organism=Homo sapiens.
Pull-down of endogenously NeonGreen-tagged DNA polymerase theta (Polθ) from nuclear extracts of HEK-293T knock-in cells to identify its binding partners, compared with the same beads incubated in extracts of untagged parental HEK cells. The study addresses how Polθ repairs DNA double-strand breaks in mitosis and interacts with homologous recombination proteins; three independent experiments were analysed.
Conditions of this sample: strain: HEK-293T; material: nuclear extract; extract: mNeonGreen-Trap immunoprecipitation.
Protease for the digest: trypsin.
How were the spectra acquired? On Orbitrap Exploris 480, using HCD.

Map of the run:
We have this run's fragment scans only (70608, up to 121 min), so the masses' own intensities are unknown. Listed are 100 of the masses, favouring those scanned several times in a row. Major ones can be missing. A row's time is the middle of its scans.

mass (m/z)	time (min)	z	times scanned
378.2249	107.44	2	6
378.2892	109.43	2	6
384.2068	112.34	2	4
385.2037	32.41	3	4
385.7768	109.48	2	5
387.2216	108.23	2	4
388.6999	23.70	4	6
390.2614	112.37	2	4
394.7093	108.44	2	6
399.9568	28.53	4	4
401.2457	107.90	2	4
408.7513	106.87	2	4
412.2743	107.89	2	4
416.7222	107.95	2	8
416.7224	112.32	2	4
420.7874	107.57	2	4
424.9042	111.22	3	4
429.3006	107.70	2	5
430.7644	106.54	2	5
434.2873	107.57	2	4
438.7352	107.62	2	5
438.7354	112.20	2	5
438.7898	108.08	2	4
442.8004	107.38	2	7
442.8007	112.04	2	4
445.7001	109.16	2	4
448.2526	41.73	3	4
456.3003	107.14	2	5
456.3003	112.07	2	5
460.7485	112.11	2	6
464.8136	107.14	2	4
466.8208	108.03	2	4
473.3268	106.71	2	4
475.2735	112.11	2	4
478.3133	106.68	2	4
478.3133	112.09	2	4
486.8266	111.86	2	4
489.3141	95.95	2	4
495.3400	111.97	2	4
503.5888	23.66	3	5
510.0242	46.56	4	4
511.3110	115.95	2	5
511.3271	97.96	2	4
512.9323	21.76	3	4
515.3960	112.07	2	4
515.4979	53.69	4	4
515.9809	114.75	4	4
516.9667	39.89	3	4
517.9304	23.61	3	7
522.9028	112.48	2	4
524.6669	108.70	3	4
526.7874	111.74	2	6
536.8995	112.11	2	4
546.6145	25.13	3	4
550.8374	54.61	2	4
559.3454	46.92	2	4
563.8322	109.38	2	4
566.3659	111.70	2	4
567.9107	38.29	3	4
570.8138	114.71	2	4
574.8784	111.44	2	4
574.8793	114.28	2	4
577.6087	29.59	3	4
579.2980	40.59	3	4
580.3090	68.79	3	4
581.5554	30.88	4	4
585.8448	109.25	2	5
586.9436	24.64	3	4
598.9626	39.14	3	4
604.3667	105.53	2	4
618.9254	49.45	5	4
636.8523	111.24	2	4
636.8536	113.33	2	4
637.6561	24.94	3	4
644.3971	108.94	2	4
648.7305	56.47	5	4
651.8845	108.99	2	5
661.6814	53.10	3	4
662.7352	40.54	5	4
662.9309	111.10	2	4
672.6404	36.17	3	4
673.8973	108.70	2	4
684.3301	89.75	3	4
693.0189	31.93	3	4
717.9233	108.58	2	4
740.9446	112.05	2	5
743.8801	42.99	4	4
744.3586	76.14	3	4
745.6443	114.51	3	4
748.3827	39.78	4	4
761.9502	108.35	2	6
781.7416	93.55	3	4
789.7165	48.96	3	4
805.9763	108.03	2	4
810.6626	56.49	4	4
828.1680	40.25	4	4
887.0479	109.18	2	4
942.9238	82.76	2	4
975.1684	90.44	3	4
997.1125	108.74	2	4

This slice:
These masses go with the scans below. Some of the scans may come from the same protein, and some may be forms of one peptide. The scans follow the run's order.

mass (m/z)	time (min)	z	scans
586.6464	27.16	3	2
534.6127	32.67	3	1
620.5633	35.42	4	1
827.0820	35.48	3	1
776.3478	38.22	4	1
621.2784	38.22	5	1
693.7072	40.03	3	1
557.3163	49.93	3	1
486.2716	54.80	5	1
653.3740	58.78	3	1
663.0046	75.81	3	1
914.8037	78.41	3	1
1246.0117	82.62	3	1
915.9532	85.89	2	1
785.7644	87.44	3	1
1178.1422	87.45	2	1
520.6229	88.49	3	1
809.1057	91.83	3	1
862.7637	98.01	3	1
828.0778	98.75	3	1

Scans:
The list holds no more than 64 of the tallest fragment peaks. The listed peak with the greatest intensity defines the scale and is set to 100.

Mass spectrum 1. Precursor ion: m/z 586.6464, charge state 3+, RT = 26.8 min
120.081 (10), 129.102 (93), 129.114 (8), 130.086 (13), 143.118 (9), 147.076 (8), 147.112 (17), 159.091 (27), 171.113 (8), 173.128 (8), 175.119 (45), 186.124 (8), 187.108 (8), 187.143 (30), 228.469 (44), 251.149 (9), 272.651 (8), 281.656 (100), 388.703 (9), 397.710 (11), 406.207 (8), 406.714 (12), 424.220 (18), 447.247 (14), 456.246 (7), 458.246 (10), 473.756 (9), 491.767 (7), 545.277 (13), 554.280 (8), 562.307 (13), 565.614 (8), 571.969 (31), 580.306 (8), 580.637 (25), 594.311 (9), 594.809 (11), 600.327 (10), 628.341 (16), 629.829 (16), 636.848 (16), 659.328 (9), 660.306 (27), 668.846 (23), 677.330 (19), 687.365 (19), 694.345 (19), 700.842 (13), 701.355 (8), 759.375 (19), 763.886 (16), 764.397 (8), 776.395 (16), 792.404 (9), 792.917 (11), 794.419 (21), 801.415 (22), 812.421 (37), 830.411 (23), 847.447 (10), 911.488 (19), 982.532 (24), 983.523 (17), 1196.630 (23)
Best candidate: TLREAGPSVAVDSSGRR (99%)
Protein: Plakophilin-2 (PKP2, Q99959)
Peak assignments: 129.114 is R immonium; 143.118 is int. VA-CO; 171.113 is int. VA; 175.119 is y1; 186.124 is b3^2; 187.108 is int. SV; 187.143 is a2; 272.651 is y5-H2O^2; 281.656 is y5^2; 388.703 is y7^2; 397.710 is b8-H2O^2; 406.714 is b8^2; 424.220 is y8^2; 447.247 is b9-H2O^2; 456.246 is b9^2; 458.246 is y4-NH3; 473.756 is y9^2; 491.767 is b10^2; 545.277 is y5-NH3; 562.307 is y5; 580.637 is precursor-H2O^3; 594.311 is y12^2; 594.809 is y12^2 M+1; 628.341 is b6; 629.829 is y13^2; 659.328 is y6-H2O; 660.306 is y6-NH3; 677.330 is y6; 694.345 is y14^2; 759.375 is y7-NH3; 763.886 is y15-NH3^2; 776.395 is y7; 792.404 is b16^2; 794.419 is b8-H2O; 812.421 is b8; 830.411 is y8-NH3; 847.447 is y8; 911.488 is b9; 982.532 is b10; 1196.630 is b12

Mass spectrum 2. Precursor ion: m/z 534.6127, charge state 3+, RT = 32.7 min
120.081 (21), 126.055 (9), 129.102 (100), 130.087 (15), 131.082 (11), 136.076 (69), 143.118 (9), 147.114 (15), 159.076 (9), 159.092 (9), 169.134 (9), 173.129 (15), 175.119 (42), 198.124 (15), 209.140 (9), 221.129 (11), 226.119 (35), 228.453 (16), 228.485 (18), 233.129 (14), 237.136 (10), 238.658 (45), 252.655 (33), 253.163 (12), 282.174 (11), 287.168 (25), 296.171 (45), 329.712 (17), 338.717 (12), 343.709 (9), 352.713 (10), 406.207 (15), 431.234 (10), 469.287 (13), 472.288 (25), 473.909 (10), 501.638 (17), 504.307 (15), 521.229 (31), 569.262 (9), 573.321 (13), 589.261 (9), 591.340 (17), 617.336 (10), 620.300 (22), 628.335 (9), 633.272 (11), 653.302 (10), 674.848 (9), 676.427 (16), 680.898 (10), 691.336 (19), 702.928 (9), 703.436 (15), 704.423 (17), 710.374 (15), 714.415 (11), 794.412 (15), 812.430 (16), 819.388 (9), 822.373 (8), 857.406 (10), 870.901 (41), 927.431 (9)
Relative to scan 1, the neutral mass is about 156.10 Da lighter. Recurring here: scan 1's b6, b8 and y1. Moved by the same mass: scan 1's y5 to 406.207 (y4 here), y6 to 521.229 (y5 here), y7 to 620.300 (y6 here), y8 to 691.336 (y7 here).
Best candidate: TLREAGPSVAVDSSGR (90%)
Protein: Plakophilin-2 (PKP2, Q99959)
Peak assignments: 175.119 is y1; 406.207 is y4; 521.229 is y5; 620.300 is y6; 628.335 is b6; 691.336 is y7; 794.412 is b8-H2O; 812.430 is b8

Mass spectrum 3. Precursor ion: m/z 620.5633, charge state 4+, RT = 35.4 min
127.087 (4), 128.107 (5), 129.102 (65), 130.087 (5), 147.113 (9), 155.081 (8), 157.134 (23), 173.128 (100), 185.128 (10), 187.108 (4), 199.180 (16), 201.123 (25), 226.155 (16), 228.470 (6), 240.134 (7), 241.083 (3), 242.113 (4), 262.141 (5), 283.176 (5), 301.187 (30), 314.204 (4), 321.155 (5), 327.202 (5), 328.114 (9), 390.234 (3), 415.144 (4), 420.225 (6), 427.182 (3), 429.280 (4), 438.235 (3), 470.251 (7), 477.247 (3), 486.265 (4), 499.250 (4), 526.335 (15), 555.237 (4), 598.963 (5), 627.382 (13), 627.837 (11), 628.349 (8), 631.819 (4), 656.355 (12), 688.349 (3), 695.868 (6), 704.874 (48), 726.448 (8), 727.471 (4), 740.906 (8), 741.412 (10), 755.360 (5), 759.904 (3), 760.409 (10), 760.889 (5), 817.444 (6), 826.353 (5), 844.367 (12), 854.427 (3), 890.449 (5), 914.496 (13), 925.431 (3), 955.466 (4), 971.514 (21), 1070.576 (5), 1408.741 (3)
Best candidate: ALSGTSPDDVQPGPSVGPPSKDKDK (99%)
Protein: Nitric oxide synthase-interacting protein (NOSIP, Q9Y314)
Peak assignments: 129.102 is y1-H2O; 130.087 is y1-NH3; 147.113 is y1; 157.134 is a2; 185.128 is b2; 187.108 is y3-NH3^2; 242.113 is int. GPS; 262.141 is y2; 328.114 is int. PDD; 390.234 is y3; 415.144 is int. SPDD; 427.182 is int. PDDV; 438.235 is int. PGPSV; 470.251 is y14^3; 486.265 is y9^2; 499.250 is b6-H2O; 555.237 is int. PDDVQ; 627.837 is y12^2; 695.868 is y14-H2O^2; 704.874 is y14^2; 759.904 is y15-H2O^2; 817.444 is y7; 826.353 is b9-H2O; 844.367 is b9; 914.496 is y8; 925.431 is b10-H2O; 971.514 is y9; 1070.576 is y10; 1408.741 is y14
Probable second peptide in the scan: TVIIKEEEEDTAEKPGKEEDVVTPKPGK, 5+, precursor 619.93. Ions: 201.123 is b2; 301.187 is y3; 429.280 is y4; 526.335 is y5; 627.382 is y6; 726.448 is y7

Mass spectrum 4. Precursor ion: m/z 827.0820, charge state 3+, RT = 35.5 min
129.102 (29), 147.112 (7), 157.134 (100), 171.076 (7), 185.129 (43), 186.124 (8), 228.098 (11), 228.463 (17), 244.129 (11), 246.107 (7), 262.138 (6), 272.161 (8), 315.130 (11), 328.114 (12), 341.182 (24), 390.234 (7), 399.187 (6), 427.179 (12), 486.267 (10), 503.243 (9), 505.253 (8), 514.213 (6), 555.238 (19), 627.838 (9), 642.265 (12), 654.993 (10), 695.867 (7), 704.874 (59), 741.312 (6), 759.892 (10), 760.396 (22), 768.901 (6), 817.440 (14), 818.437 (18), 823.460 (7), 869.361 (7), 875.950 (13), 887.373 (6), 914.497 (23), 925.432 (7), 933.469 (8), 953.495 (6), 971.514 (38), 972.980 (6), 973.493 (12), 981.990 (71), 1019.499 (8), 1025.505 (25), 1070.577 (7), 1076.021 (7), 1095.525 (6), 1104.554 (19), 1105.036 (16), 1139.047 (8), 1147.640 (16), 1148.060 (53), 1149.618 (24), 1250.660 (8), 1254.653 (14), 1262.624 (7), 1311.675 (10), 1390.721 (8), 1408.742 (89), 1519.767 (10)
The same neutral mass as scan 3, at another charge and at about the same time. Recurring here: scan 3's y7, y8, y9, y9^2, y10, y12^2, y14 and y14^2.
Best candidate: ALSGTSPDDVQPGPSVGPPSKDKDK (99%)
Protein: Nitric oxide synthase-interacting protein (NOSIP, Q9Y314)
Peak assignments: 129.102 is y1-H2O; 147.112 is y1; 157.134 is a2; 185.129 is b2; 228.098 is int. SGT-H2O; 244.129 is y2-H2O; 246.107 is int. SGT; 262.138 is y2; 272.161 is b3; 328.114 is int. PDD; 341.182 is int. GPSV; 390.234 is y3; 427.179 is int. PDDV; 486.267 is y9^2; 505.253 is y4; 555.238 is int. PDDVQ; 627.838 is y12^2; 695.867 is y14-H2O^2; 704.874 is y14^2; 759.892 is y15-H2O^2; 760.396 is y15-NH3^2; 768.901 is y15^2; 817.440 is y7; 818.437 is y16^2; 875.950 is y17^2; 914.497 is y8; 925.432 is b10-H2O; 933.469 is y18^2; 953.495 is y9-H2O; 971.514 is y9; 972.980 is y19-H2O^2; 981.990 is y19^2; 1025.505 is y20^2; 1070.577 is y10; 1076.021 is y21^2; 1095.525 is y22-H2O^2; 1104.554 is y22^2; 1139.047 is y23-H2O^2; 1148.060 is y23^2; 1254.653 is y12; 1311.675 is y13; 1390.721 is y14-H2O; 1408.742 is y14; 1519.767 is y15-NH3

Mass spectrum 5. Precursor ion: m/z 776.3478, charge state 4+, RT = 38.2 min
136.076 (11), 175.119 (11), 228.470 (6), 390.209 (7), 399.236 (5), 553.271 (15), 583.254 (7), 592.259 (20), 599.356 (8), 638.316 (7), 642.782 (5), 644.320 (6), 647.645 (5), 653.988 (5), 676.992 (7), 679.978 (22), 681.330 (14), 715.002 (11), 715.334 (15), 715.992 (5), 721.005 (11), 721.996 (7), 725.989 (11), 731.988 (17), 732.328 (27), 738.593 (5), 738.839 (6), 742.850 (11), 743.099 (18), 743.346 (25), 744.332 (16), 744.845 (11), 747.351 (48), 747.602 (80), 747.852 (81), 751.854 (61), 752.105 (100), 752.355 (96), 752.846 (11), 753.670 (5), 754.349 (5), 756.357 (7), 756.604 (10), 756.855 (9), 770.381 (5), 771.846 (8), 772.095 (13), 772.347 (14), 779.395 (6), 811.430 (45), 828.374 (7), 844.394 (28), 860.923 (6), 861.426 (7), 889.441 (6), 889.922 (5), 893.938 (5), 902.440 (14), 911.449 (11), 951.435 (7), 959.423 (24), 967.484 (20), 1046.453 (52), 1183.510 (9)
Best candidate: RLEISPDSS[Phospho]PERAHYTHSDYQYSQR (75%) / RLEISPDS[Phospho]SPERAHYTHSDYQYSQR (15%)
The site of the modification is ambiguous.
Protein: Plakophilin-2 (PKP2, Q99959)
Peak assignments (first sequence): 136.076 is Y immonium; 175.119 is y1; 390.209 is y3; 399.236 is b3; 553.271 is y4; 583.254 is y9-H2O^2; 592.259 is y9^2; 599.356 is b5; 642.782 is y10^2; 679.978 is y16^3; 681.330 is y5; 751.854 is precursor-H3PO4^4; 752.105 is precursor-H3PO4^4 M+1; 752.355 is precursor-H3PO4^4 M+2; 753.670 is b19^3; 771.846 is precursor-H2O^4; 772.095 is precursor-NH3^4; 772.347 is precursor-NH3^4 M+1; 779.395 is b14-H3PO4^2; 811.430 is b7; 828.374 is b14^2; 844.394 is y6; 860.923 is b15-H3PO4^2; 861.426 is b15-H3PO4^2 M+1; 911.449 is b16-H3PO4^2; 951.435 is b16-H2O^2; 959.423 is y7; 967.484 is b9-H3PO4; 1046.453 is y8; 1183.510 is y9

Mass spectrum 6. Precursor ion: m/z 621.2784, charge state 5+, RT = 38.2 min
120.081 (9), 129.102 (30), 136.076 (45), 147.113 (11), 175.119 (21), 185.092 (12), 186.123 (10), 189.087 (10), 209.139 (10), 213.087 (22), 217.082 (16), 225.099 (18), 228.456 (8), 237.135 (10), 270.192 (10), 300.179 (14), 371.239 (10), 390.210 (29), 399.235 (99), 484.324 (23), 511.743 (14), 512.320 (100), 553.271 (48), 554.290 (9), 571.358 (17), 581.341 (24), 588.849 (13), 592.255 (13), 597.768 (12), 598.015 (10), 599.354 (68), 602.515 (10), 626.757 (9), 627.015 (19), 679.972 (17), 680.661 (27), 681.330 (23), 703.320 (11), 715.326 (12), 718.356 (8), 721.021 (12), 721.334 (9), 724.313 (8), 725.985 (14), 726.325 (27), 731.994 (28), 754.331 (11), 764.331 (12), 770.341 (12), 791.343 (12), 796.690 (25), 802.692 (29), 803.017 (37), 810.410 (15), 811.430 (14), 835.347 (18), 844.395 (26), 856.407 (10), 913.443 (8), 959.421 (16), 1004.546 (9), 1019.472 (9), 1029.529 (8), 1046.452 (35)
Best candidate: RLEISPDSS[Phospho]PERAHYTHSDYQYSQR (80%) / RLEISPDS[Phospho]SPERAHYTHSDYQYSQR (20%)
The site of the modification is ambiguous.
Protein: Plakophilin-2 (PKP2, Q99959)
Peak assignments (first sequence): 136.076 is Y immonium; 175.119 is y1; 185.092 is int. SP; 213.087 is int. PD; 225.099 is int. HS; 270.192 is b2; 300.179 is b5^2; 371.239 is a3; 390.210 is y3; 399.235 is b3; 484.324 is a4; 512.320 is b4; 553.271 is y4; 571.358 is a5; 581.341 is b5-H2O; 592.255 is y9^2; 599.354 is b5; 679.972 is y16^3; 681.330 is y5; 715.326 is b18^3; 724.313 is y11^2; 811.430 is b7; 835.347 is y20^3; 844.395 is y6; 959.421 is y7; 1046.452 is y8

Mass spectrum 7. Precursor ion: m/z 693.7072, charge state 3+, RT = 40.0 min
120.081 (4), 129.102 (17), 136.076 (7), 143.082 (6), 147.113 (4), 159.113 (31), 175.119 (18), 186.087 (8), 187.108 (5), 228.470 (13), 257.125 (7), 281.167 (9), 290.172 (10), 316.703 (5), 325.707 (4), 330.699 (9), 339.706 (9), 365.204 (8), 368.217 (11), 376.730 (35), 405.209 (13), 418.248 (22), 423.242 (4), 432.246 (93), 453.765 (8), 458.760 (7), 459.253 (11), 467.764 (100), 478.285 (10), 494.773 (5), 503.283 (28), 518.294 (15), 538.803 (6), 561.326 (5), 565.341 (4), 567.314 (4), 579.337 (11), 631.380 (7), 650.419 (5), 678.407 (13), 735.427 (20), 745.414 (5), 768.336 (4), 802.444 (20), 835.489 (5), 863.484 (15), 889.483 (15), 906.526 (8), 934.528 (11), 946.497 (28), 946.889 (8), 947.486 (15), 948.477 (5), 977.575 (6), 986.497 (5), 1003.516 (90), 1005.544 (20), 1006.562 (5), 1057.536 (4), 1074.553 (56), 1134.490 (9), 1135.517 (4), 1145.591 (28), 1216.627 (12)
Best candidate: RAHLTVGQAAAGGSGNLLTER (99%)
Protein: Plakophilin-2 (PKP2, Q99959)
Peak assignments: 143.082 is int. AA; 175.119 is y1; 186.087 is int. GQ; 257.125 is int. GQA; 281.167 is b5-H2O^2; 290.172 is b5^2; 330.699 is b6-H2O^2; 339.706 is b6^2; 365.204 is b3; 368.217 is b7^2; 405.209 is y3; 423.242 is b8-H2O^2; 432.246 is b8^2; 458.760 is b9-H2O^2; 459.253 is b9-NH3^2; 467.764 is b9^2; 478.285 is b4; 494.773 is b10-NH3^2; 503.283 is b10^2; 518.294 is y4; 538.803 is b11^2; 561.326 is b5-H2O; 567.314 is b12^2; 579.337 is b5; 631.380 is y5; 678.407 is b6; 735.427 is b7; 745.414 is y6; 802.444 is y7; 835.489 is a8; 863.484 is b8; 889.483 is y8; 906.526 is a9; 934.528 is b9; 946.497 is y9; 986.497 is y10-NH3; 1003.516 is y10; 1057.536 is y11-NH3; 1074.553 is y11; 1145.591 is y12; 1216.627 is y13

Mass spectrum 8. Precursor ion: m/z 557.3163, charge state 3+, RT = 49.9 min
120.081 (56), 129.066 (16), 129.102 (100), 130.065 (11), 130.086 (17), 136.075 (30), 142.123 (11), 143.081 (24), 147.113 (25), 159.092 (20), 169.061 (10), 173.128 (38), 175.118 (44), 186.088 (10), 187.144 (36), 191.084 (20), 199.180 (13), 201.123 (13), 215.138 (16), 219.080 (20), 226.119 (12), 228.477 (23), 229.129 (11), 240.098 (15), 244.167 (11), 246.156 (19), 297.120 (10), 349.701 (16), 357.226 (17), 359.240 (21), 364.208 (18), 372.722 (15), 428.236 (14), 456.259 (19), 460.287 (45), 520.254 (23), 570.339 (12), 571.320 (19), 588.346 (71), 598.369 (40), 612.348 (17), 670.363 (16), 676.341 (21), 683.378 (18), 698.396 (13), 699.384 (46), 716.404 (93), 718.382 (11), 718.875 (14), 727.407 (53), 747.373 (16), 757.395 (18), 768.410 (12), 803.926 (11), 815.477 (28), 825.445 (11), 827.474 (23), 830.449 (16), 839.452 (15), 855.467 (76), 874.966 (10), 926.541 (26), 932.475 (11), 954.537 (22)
Best candidate: SLRIQEQVQQTLAR (99%)
Protein: Plakophilin-2 (PKP2, Q99959)
Peak assignments: 173.128 is a2; 175.118 is y1; 187.144 is int. TL-CO; 201.123 is b2; 215.138 is int. TL; 229.129 is y2-NH3; 246.156 is y2; 349.701 is y6-H2O^2; 357.226 is b3; 359.240 is y3; 364.208 is b6^2; 428.236 is b7^2; 460.287 is y4; 570.339 is y5-H2O; 571.320 is y5-NH3; 588.346 is y5; 598.369 is b5; 698.396 is y6-H2O; 699.384 is y6-NH3; 716.404 is y6; 727.407 is b6; 815.477 is y7; 827.474 is a7; 855.467 is b7; 926.541 is a8; 954.537 is b8

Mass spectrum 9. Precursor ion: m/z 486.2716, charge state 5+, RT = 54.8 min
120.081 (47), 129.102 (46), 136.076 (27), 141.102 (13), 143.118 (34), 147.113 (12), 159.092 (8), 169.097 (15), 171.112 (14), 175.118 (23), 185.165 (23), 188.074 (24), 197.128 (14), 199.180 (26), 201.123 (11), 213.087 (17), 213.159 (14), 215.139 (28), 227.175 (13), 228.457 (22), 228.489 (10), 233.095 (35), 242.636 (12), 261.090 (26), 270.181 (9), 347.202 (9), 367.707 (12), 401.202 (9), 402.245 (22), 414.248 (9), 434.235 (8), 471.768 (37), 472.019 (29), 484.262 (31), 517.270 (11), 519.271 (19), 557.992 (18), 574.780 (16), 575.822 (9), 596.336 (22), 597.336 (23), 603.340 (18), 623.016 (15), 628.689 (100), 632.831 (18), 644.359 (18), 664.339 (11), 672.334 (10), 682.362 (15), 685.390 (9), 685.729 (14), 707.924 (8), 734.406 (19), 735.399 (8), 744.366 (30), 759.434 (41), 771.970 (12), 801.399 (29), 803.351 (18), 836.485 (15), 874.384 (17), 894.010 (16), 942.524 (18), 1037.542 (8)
Best candidate: MEIGLPDEKGRLQILHIHTAR (99%)
Protein: Vesicle-fusing ATPase (NSF, P46459)
Peak assignments: 175.118 is y1; 233.095 is a2; 242.636 is y4^2; 261.090 is b2; 347.202 is y3; 367.707 is y6^2; 484.262 is y4; 557.992 is y14^3; 596.336 is y15^3; 597.336 is y5; 628.689 is y16^3; 685.390 is y18^3; 685.729 is y18^3 M+1; 707.924 is y12^2; 734.406 is y6; 771.970 is y13^2; 836.485 is y14^2; 894.010 is y15^2; 942.524 is y16^2
Probable second peptide in the scan: QEILENKDVVVQHVHFDGLGR, 5+, precursor 487.26. Ions: 402.245 is y4; 517.270 is y5; 664.339 is y6; 801.399 is y7

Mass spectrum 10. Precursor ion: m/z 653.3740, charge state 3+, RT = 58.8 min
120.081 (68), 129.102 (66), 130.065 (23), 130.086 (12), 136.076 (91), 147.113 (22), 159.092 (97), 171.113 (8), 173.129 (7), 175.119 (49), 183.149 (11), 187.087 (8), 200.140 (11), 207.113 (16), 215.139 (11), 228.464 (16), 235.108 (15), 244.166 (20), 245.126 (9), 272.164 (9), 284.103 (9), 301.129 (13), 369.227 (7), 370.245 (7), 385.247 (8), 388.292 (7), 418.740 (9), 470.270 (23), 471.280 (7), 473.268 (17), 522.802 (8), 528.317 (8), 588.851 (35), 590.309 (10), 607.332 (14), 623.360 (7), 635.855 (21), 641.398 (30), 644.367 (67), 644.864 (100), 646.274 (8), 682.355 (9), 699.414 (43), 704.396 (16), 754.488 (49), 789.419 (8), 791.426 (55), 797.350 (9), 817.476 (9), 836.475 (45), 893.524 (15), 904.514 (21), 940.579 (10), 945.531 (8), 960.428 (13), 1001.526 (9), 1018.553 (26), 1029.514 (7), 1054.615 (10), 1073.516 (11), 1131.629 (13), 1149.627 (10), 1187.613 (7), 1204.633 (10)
Best candidate: KQITGLLWNLSSNDKLK (99%)
Protein: a variant or close relative of Plakophilin-2 (PKP2, Q99959)
Peak assignments: 120.081 is b2-H2O^2; 129.102 is y1-H2O; 130.086 is y1-NH3; 147.113 is y1; 159.092 is W immonium; 369.227 is b7-NH3^2; 370.245 is b3; 385.247 is int. ITGL; 388.292 is y3; 528.317 is b5; 641.398 is b6; 704.396 is y6; 754.488 is b7; 791.426 is y7; 904.514 is y8; 1001.526 is y9-NH3; 1018.553 is y9; 1054.615 is b9; 1187.613 is y10-NH3; 1204.633 is y10

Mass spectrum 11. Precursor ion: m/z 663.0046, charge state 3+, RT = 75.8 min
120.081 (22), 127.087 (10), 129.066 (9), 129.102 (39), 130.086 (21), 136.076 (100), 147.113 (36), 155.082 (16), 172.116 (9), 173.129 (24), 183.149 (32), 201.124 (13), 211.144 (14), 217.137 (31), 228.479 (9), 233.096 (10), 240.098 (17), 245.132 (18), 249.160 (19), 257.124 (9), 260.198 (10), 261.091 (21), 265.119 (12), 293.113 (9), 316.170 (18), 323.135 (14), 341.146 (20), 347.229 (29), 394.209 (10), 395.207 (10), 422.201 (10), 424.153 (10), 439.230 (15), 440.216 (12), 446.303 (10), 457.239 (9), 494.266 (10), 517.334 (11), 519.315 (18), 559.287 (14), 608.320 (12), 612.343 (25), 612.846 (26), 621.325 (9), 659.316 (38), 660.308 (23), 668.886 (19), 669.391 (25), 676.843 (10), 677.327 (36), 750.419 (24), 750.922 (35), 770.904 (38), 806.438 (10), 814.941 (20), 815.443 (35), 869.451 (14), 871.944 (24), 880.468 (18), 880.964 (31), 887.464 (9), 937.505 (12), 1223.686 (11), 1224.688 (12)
Best candidate: MLAMPIDLDTLSPEERR (90%)
Protein: Large ribosomal subunit protein mL55 (MRPL55, Q7Z7F7)
Peak assignments: 217.137 is a2; 245.132 is b2; 316.170 is b3; 494.266 is y8^2; 608.320 is y10^2; 770.904 is y13^2; 869.451 is y7-NH3; 871.944 is y15^2

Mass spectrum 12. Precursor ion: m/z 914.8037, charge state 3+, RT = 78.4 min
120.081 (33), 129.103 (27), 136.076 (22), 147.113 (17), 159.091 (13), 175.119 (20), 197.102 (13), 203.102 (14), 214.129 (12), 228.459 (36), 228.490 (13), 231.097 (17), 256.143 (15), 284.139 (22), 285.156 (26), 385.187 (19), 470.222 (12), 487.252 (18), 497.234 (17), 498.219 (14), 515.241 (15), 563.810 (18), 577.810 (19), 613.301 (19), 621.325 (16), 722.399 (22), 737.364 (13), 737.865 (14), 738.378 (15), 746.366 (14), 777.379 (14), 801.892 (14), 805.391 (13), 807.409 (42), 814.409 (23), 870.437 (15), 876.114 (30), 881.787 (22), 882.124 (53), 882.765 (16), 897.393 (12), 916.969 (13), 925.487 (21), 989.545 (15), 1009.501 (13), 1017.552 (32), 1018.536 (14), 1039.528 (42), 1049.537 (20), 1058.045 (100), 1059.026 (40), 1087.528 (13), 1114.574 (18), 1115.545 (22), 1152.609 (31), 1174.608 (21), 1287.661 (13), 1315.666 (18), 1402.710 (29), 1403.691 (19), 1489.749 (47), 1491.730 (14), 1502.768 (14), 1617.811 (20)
Best candidate: TENGLIPWTLDNTISEENRAVIEK (90%)
Protein: Deubiquitinase MYSM1 (MYSM1, Q5VVJ2)
Peak assignments: 129.103 is y1-H2O; 147.113 is y1; 159.091 is W immonium; 203.102 is a2; 231.097 is b2; 285.156 is int. NGL; 385.187 is int. PWT; 487.252 is a5; 497.234 is b5-H2O; 498.219 is b5-NH3; 515.241 is b5; 613.301 is int. PWTLD; 1009.501 is y17^2; 1049.537 is y18-NH3^2; 1058.045 is y18^2; 1114.574 is y19^2; 1174.608 is y10; 1502.768 is y13; 1617.811 is y14

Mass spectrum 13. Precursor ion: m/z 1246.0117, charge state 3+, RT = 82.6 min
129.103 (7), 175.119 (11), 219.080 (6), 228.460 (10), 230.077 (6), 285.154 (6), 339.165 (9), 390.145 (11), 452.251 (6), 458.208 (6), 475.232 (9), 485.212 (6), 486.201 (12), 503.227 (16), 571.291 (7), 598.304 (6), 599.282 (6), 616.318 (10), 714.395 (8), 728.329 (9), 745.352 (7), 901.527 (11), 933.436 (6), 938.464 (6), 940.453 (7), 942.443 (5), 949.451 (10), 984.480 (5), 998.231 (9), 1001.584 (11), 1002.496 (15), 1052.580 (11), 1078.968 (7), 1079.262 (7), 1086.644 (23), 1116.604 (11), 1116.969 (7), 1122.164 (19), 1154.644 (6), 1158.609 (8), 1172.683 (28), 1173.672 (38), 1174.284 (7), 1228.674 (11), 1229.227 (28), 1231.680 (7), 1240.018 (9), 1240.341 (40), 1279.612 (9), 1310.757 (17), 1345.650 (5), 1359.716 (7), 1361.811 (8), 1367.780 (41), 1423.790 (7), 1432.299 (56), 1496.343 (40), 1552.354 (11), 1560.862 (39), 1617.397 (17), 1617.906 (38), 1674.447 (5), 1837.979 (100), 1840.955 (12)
Best candidate: SMGNLLEKENYLTAGLTVGQVRPLVPLQPVTQNR (99%)
Protein: Plakophilin-2 (PKP2, Q99959)
Peak assignments: 175.119 is y1; 219.080 is b2; 285.154 is int. GNL; 390.145 is b4; 475.232 is a5; 485.212 is b5-H2O; 486.201 is b5-NH3; 503.227 is b5; 598.304 is b6-H2O; 599.282 is b6-NH3; 616.318 is b6; 714.395 is y6; 728.329 is b7-NH3; 745.352 is b7; 901.527 is y16^2; 984.480 is b9-H2O; 1001.584 is y18^2; 1002.496 is b9; 1052.580 is y9; 1086.644 is y20^2; 1122.164 is y21^2; 1172.683 is y22^2; 1229.227 is y23^2; 1240.018 is precursor-H2O^3; 1240.341 is precursor-NH3^3; 1279.612 is b11; 1310.757 is y24^2; 1361.811 is y12; 1367.780 is y25^2; 1423.790 is y26-NH3^2; 1432.299 is y26^2; 1496.343 is y27^2; 1552.354 is y28-NH3^2; 1560.862 is y28^2; 1617.397 is y29^2; 1617.906 is y29^2 M+1

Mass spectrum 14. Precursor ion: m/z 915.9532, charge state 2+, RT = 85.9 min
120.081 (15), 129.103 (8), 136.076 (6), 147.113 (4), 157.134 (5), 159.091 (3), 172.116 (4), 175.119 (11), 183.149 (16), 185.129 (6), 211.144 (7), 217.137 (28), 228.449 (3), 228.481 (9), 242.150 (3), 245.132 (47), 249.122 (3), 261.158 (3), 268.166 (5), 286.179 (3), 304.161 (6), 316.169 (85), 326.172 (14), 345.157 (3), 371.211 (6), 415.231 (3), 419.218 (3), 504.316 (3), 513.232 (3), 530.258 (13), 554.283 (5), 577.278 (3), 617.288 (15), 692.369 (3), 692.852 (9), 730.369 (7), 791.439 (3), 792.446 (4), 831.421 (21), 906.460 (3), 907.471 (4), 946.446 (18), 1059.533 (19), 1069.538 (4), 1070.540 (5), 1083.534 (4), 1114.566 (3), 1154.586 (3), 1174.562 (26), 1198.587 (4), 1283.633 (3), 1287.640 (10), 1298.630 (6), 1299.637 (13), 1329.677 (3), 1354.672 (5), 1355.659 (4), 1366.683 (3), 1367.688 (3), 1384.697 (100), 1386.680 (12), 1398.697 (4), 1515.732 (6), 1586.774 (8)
Relative to scan 11, this peptide measures about 156.10 Da lighter. The peaks in common include scan 11's b2 and b3. Shifted by that mass, divided by the ion's charge: scan 11's y13^2 to 692.852 (y12^2 here).
Best candidate: MLAMPIDLDTLSPEER (99%)
Protein: Large ribosomal subunit protein mL55 (MRPL55, Q7Z7F7)
Peak assignments: 157.134 is int. LA-CO; 175.119 is y1; 183.149 is int. PI-CO; 185.129 is int. LA; 211.144 is int. PI; 217.137 is a2; 245.132 is b2; 304.161 is y2; 316.169 is b3; 326.172 is int. PID; 513.232 is y4-NH3; 530.258 is y4; 554.283 is int. PIDLD; 617.288 is y5; 692.852 is y12^2; 730.369 is y6; 831.421 is y7; 946.446 is y8; 1059.533 is y9; 1174.562 is y10; 1283.633 is b12-H2O; 1287.640 is y11; 1366.683 is y12-H2O; 1367.688 is y12-H2O M+1; 1384.697 is y12; 1398.697 is b13; 1515.732 is y13; 1586.774 is y14

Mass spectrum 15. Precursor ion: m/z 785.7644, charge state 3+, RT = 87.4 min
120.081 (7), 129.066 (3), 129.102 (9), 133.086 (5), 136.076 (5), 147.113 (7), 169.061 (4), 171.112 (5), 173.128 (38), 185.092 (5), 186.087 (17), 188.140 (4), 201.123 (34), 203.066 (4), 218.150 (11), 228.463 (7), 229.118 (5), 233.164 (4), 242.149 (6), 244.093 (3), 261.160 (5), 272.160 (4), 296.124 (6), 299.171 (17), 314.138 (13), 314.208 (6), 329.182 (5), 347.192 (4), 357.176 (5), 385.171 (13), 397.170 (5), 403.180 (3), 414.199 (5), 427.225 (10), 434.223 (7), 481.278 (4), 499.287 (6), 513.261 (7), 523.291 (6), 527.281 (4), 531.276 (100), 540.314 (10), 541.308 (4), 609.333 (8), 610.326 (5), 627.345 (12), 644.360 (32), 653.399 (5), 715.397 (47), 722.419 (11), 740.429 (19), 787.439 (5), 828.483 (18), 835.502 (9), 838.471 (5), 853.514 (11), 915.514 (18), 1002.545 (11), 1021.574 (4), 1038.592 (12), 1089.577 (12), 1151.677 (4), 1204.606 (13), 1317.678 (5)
Best candidate: TVLGQQILGQLDSSSLALPSEAK (99%)
Protein: Plakophilin-2 (PKP2, Q99959)
Peak assignments: 129.102 is y1-H2O; 147.113 is y1; 171.112 is int. LG; 173.128 is a2; 185.092 is int. PS; 186.087 is int. GQ; 201.123 is b2; 203.066 is int. DS; 218.150 is y2; 229.118 is int. LD; 242.149 is int. QI; 272.160 is int. SLA; 299.171 is int. LGQ; 314.208 is b3; 329.182 is y3-H2O; 347.192 is y3; 357.176 is int. QLD; 385.171 is int. PSEA; 403.180 is int. LDSS; 414.199 is int. GQLD; 434.223 is y4; 481.278 is b5-H2O; 499.287 is b5; 513.261 is y5-H2O; 531.276 is y5; 609.333 is b6-H2O; 627.345 is b6; 644.360 is y6; 715.397 is y7; 722.419 is b7-H2O; 740.429 is b7; 828.483 is y8; 835.502 is b8-H2O; 853.514 is b8; 915.514 is y9; 1002.545 is y10; 1021.574 is b10-NH3; 1038.592 is b10; 1089.577 is y11; 1151.677 is b11; 1204.606 is y12; 1317.678 is y13

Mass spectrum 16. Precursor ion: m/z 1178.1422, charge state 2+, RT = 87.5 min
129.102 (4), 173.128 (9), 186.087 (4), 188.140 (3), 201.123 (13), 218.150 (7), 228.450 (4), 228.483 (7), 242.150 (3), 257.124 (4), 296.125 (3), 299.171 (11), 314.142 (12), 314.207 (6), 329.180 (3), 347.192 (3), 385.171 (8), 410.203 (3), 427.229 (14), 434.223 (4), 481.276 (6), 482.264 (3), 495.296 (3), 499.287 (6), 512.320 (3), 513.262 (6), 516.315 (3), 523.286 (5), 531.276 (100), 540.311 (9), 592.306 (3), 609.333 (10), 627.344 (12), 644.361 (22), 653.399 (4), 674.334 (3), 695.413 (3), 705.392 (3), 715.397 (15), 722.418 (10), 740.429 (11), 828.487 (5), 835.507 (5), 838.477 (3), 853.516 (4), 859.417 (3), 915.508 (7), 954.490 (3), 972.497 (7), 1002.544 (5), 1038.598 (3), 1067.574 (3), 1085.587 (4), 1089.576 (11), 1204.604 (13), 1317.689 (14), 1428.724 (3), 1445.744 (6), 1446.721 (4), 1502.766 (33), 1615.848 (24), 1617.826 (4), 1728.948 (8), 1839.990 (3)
Same neutral mass as scan 15, at another charge and at about the same time. Shared peaks include that scan's y6, y7, y8, y9, y10, y11, y12 and y13.
Best candidate: TVLGQQILGQLDSSSLALPSEAK (99%)
Protein: Plakophilin-2 (PKP2, Q99959)
Peak assignments: 129.102 is y1-H2O; 173.128 is a2; 186.087 is int. GQ; 201.123 is b2; 218.150 is y2; 242.150 is int. QI; 257.124 is int. QQ; 299.171 is int. LGQ; 314.207 is b3; 329.180 is y3-H2O; 347.192 is y3; 385.171 is int. PSEA; 427.229 is int. LGQQ; 434.223 is y4; 481.276 is b5-H2O; 482.264 is b5-NH3; 499.287 is b5; 513.262 is y5-H2O; 531.276 is y5; 609.333 is b6-H2O; 627.344 is b6; 644.361 is y6; 715.397 is y7; 722.418 is b7-H2O; 740.429 is b7; 828.487 is y8; 835.507 is b8-H2O; 853.516 is b8; 915.508 is y9; 1002.544 is y10; 1038.598 is b10; 1089.576 is y11; 1204.604 is y12; 1317.689 is y13; 1428.724 is y14-NH3; 1445.744 is y14; 1502.766 is y15; 1615.848 is y16; 1728.948 is y17

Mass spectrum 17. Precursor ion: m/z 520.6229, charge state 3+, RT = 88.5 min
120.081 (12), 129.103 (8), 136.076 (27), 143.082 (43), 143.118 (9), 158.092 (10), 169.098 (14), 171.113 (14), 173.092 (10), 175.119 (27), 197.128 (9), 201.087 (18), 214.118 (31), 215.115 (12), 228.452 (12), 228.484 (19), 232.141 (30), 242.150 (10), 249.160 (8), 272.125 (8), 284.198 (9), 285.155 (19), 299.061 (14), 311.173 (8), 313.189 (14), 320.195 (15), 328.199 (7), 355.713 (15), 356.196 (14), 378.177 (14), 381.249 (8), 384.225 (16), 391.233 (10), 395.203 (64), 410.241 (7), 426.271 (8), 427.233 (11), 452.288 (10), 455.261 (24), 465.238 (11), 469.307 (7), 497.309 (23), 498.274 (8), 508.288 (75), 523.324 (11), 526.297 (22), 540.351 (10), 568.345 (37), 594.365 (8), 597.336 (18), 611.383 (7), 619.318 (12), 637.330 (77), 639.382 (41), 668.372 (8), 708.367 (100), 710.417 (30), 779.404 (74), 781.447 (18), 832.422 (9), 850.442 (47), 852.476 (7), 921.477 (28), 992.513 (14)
Best candidate: LGLAAAAAAAAAELYGR (99%)
Protein: Zinc finger protein ZIC 5 (ZIC5, Q96T25)
Peak assignments: 136.076 is Y immonium; 143.082 is int. AA; 143.118 is a2; 158.092 is y1-NH3; 171.113 is b2; 173.092 is int. AE-CO; 175.119 is y1; 201.087 is int. AE; 214.118 is int. AAA; 215.115 is y2-NH3; 232.141 is y2; 242.150 is int. GLA; 272.125 is int. AAE; 284.198 is b3; 285.155 is int. AAAA; 313.189 is int. GLAA; 378.177 is y3-NH3; 395.203 is y3; 426.271 is b5; 497.309 is b6; 508.288 is y4; 540.351 is a7; 568.345 is b7; 611.383 is a8; 619.318 is y5-H2O; 637.330 is y5; 639.382 is b8; 708.367 is y6; 710.417 is b9; 779.404 is y7; 850.442 is y8; 921.477 is y9; 992.513 is y10

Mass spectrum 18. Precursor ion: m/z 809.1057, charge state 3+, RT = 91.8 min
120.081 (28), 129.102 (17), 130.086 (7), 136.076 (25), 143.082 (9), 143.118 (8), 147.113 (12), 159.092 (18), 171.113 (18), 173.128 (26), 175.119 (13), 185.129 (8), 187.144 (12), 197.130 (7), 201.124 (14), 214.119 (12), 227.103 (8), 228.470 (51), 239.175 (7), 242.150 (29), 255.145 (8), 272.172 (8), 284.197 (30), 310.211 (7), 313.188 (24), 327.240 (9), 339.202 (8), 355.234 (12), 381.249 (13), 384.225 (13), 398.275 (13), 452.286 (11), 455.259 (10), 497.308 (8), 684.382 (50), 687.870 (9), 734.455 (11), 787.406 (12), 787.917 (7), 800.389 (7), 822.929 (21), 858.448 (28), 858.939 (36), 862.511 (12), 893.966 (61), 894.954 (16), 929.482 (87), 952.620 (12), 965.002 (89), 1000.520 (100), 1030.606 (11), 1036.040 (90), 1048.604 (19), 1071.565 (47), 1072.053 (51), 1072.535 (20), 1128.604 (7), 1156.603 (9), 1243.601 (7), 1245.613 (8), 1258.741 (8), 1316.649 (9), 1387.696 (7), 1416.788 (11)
Relative to scan 17, this peptide measures about 865.45 Da heavier. The peaks in common include scan 17's b2, b3, b6 and y1.
Best candidate: LGLAAAAAAAAAELYGRAEPPFAPR (99%)
Protein: Zinc finger protein ZIC 5 (ZIC5, Q96T25)
Peak assignments: 120.081 is F immonium; 136.076 is Y immonium; 143.082 is int. AA; 143.118 is a2; 171.113 is b2; 175.119 is y1; 185.129 is int. LA; 214.119 is int. AAA; 227.103 is int. EP; 242.150 is int. GLA; 255.145 is y2-NH3; 272.172 is y2; 284.197 is b3; 313.188 is int. GLAA; 327.240 is a4; 355.234 is b4; 497.308 is b6; 684.382 is y6; 787.406 is y14^2; 822.929 is y15^2; 858.448 is y16^2; 893.966 is y17^2; 929.482 is y18^2; 965.002 is y19^2; 1000.520 is y20^2; 1036.040 is y21^2; 1071.565 is y22^2; 1156.603 is y24^2

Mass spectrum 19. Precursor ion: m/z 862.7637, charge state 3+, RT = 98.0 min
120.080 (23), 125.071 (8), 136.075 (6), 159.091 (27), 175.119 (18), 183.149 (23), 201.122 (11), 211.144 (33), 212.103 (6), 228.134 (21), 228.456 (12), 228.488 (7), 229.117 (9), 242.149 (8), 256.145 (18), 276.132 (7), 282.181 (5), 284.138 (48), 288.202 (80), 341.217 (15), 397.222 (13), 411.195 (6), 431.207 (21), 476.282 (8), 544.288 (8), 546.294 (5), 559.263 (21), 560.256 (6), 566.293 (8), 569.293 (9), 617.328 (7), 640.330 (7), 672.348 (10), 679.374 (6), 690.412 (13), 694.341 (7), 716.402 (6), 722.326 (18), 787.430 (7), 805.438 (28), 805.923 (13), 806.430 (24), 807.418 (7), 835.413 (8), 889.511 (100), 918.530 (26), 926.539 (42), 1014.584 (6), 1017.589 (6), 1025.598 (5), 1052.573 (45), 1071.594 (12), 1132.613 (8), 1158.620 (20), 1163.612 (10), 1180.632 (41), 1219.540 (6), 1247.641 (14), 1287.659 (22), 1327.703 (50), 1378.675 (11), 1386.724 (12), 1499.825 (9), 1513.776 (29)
Best candidate: AESPALAASPNAQMDDVIDTLTSLR (99%)
Protein: Retrotransposon Gag-like protein 6 (RTL6, Q6ICC9)
Peak assignments: 175.119 is y1; 282.181 is int. PAL; 288.202 is y2; 411.195 is int. PNAQ; 476.282 is y4; 569.293 is b6; 640.330 is b7; 690.412 is y6; 787.430 is y7-H2O; 805.438 is y7; 918.530 is y8; 1017.589 is y9; 1132.613 is y10; 1247.641 is y11; 1378.675 is y12
Probable second peptide in the scan: IPWFQYPIIYDIR, 2+, precursor 862.46. Ions: 211.144 is b2; 397.222 is b3; 544.288 is b4; 566.293 is y4; 672.348 is b5; 679.374 is y5; 835.413 is b6; 889.511 is y7; 1052.573 is y8; 1180.632 is y9; 1327.703 is y10; 1513.776 is y11

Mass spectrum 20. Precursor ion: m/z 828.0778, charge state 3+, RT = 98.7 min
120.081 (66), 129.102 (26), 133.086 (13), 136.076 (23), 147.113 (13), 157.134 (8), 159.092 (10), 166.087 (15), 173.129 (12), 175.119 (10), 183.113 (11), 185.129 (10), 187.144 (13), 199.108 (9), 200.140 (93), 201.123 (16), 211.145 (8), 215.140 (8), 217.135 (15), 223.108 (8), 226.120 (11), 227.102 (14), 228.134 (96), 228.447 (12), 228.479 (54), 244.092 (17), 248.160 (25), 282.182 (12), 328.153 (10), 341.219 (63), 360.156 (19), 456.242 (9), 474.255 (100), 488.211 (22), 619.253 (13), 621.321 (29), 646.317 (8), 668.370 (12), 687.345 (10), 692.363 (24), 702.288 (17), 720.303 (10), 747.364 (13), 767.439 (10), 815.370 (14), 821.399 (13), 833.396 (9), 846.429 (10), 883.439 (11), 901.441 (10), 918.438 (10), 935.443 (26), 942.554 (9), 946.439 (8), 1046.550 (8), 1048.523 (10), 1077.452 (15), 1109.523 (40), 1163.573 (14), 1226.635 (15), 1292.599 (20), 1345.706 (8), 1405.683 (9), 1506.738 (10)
Best candidate: RATPIEVLCENFPEEMATYLR (90%)
Protein: Casein kinase I isoform gamma-2 (CSNK1G2, P78368) (or a close relative)
Peak assignments: 120.081 is F immonium; 136.076 is Y immonium; 175.119 is y1; 668.370 is b6; 687.345 is b12^2; 767.439 is b7; 883.439 is y7; 1109.523 is y9; 1163.573 is y20^2; 1226.635 is b11

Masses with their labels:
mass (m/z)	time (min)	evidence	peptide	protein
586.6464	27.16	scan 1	TLREAGPSVAVDSSGRR	PKP2
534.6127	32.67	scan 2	TLREAGPSVAVDSSGR	PKP2
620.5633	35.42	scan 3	ALSGTSPDDVQPGPSVGPPSKDKDK	NOSIP
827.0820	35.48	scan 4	ALSGTSPDDVQPGPSVGPPSKDKDK	NOSIP
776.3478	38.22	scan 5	RLEISPDSS[Phospho]PERAHYTHSDYQYSQR (site uncertain)	PKP2
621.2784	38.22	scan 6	RLEISPDSS[Phospho]PERAHYTHSDYQYSQR (site uncertain)	PKP2
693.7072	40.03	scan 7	RAHLTVGQAAAGGSGNLLTER	PKP2
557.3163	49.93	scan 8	SLRIQEQVQQTLAR	PKP2
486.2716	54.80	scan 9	MEIGLPDEKGRLQILHIHTAR	NSF
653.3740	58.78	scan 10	KQITGLLWNLSSNDKLK	a variant or close relative of PKP2
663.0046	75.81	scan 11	MLAMPIDLDTLSPEERR	MRPL55
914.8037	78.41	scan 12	TENGLIPWTLDNTISEENRAVIEK	MYSM1
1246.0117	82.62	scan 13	SMGNLLEKENYLTAGLTVGQVRPLVPLQPVTQNR	PKP2
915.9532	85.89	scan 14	MLAMPIDLDTLSPEER	MRPL55
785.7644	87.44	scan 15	TVLGQQILGQLDSSSLALPSEAK	PKP2
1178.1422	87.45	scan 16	TVLGQQILGQLDSSSLALPSEAK	PKP2
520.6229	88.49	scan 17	LGLAAAAAAAAAELYGR	ZIC5
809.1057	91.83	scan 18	LGLAAAAAAAAAELYGRAEPPFAPR	ZIC5
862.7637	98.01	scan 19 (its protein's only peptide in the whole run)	AESPALAASPNAQMDDVIDTLTSLR	RTL6 (rests on one peptide)
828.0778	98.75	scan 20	RATPIEVLCENFPEEMATYLR	CSNK1G2 (or a close relative)

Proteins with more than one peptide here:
- Scans 1, 2, 5, 6, 7, 8, 10, 13, 15 and 16: 8 peptides of Plakophilin-2 (PKP2, Q99959) or of its close relatives.
- Scans 11 and 14: 2 peptides of Large ribosomal subunit protein mL55 (MRPL55, Q7Z7F7). These scans cover residues 74-90 of its 128 residues.
- Scans 17 and 18: 2 peptides of Zinc finger protein ZIC 5 (ZIC5, Q96T25). These scans cover residues 259-283 of its 639 residues.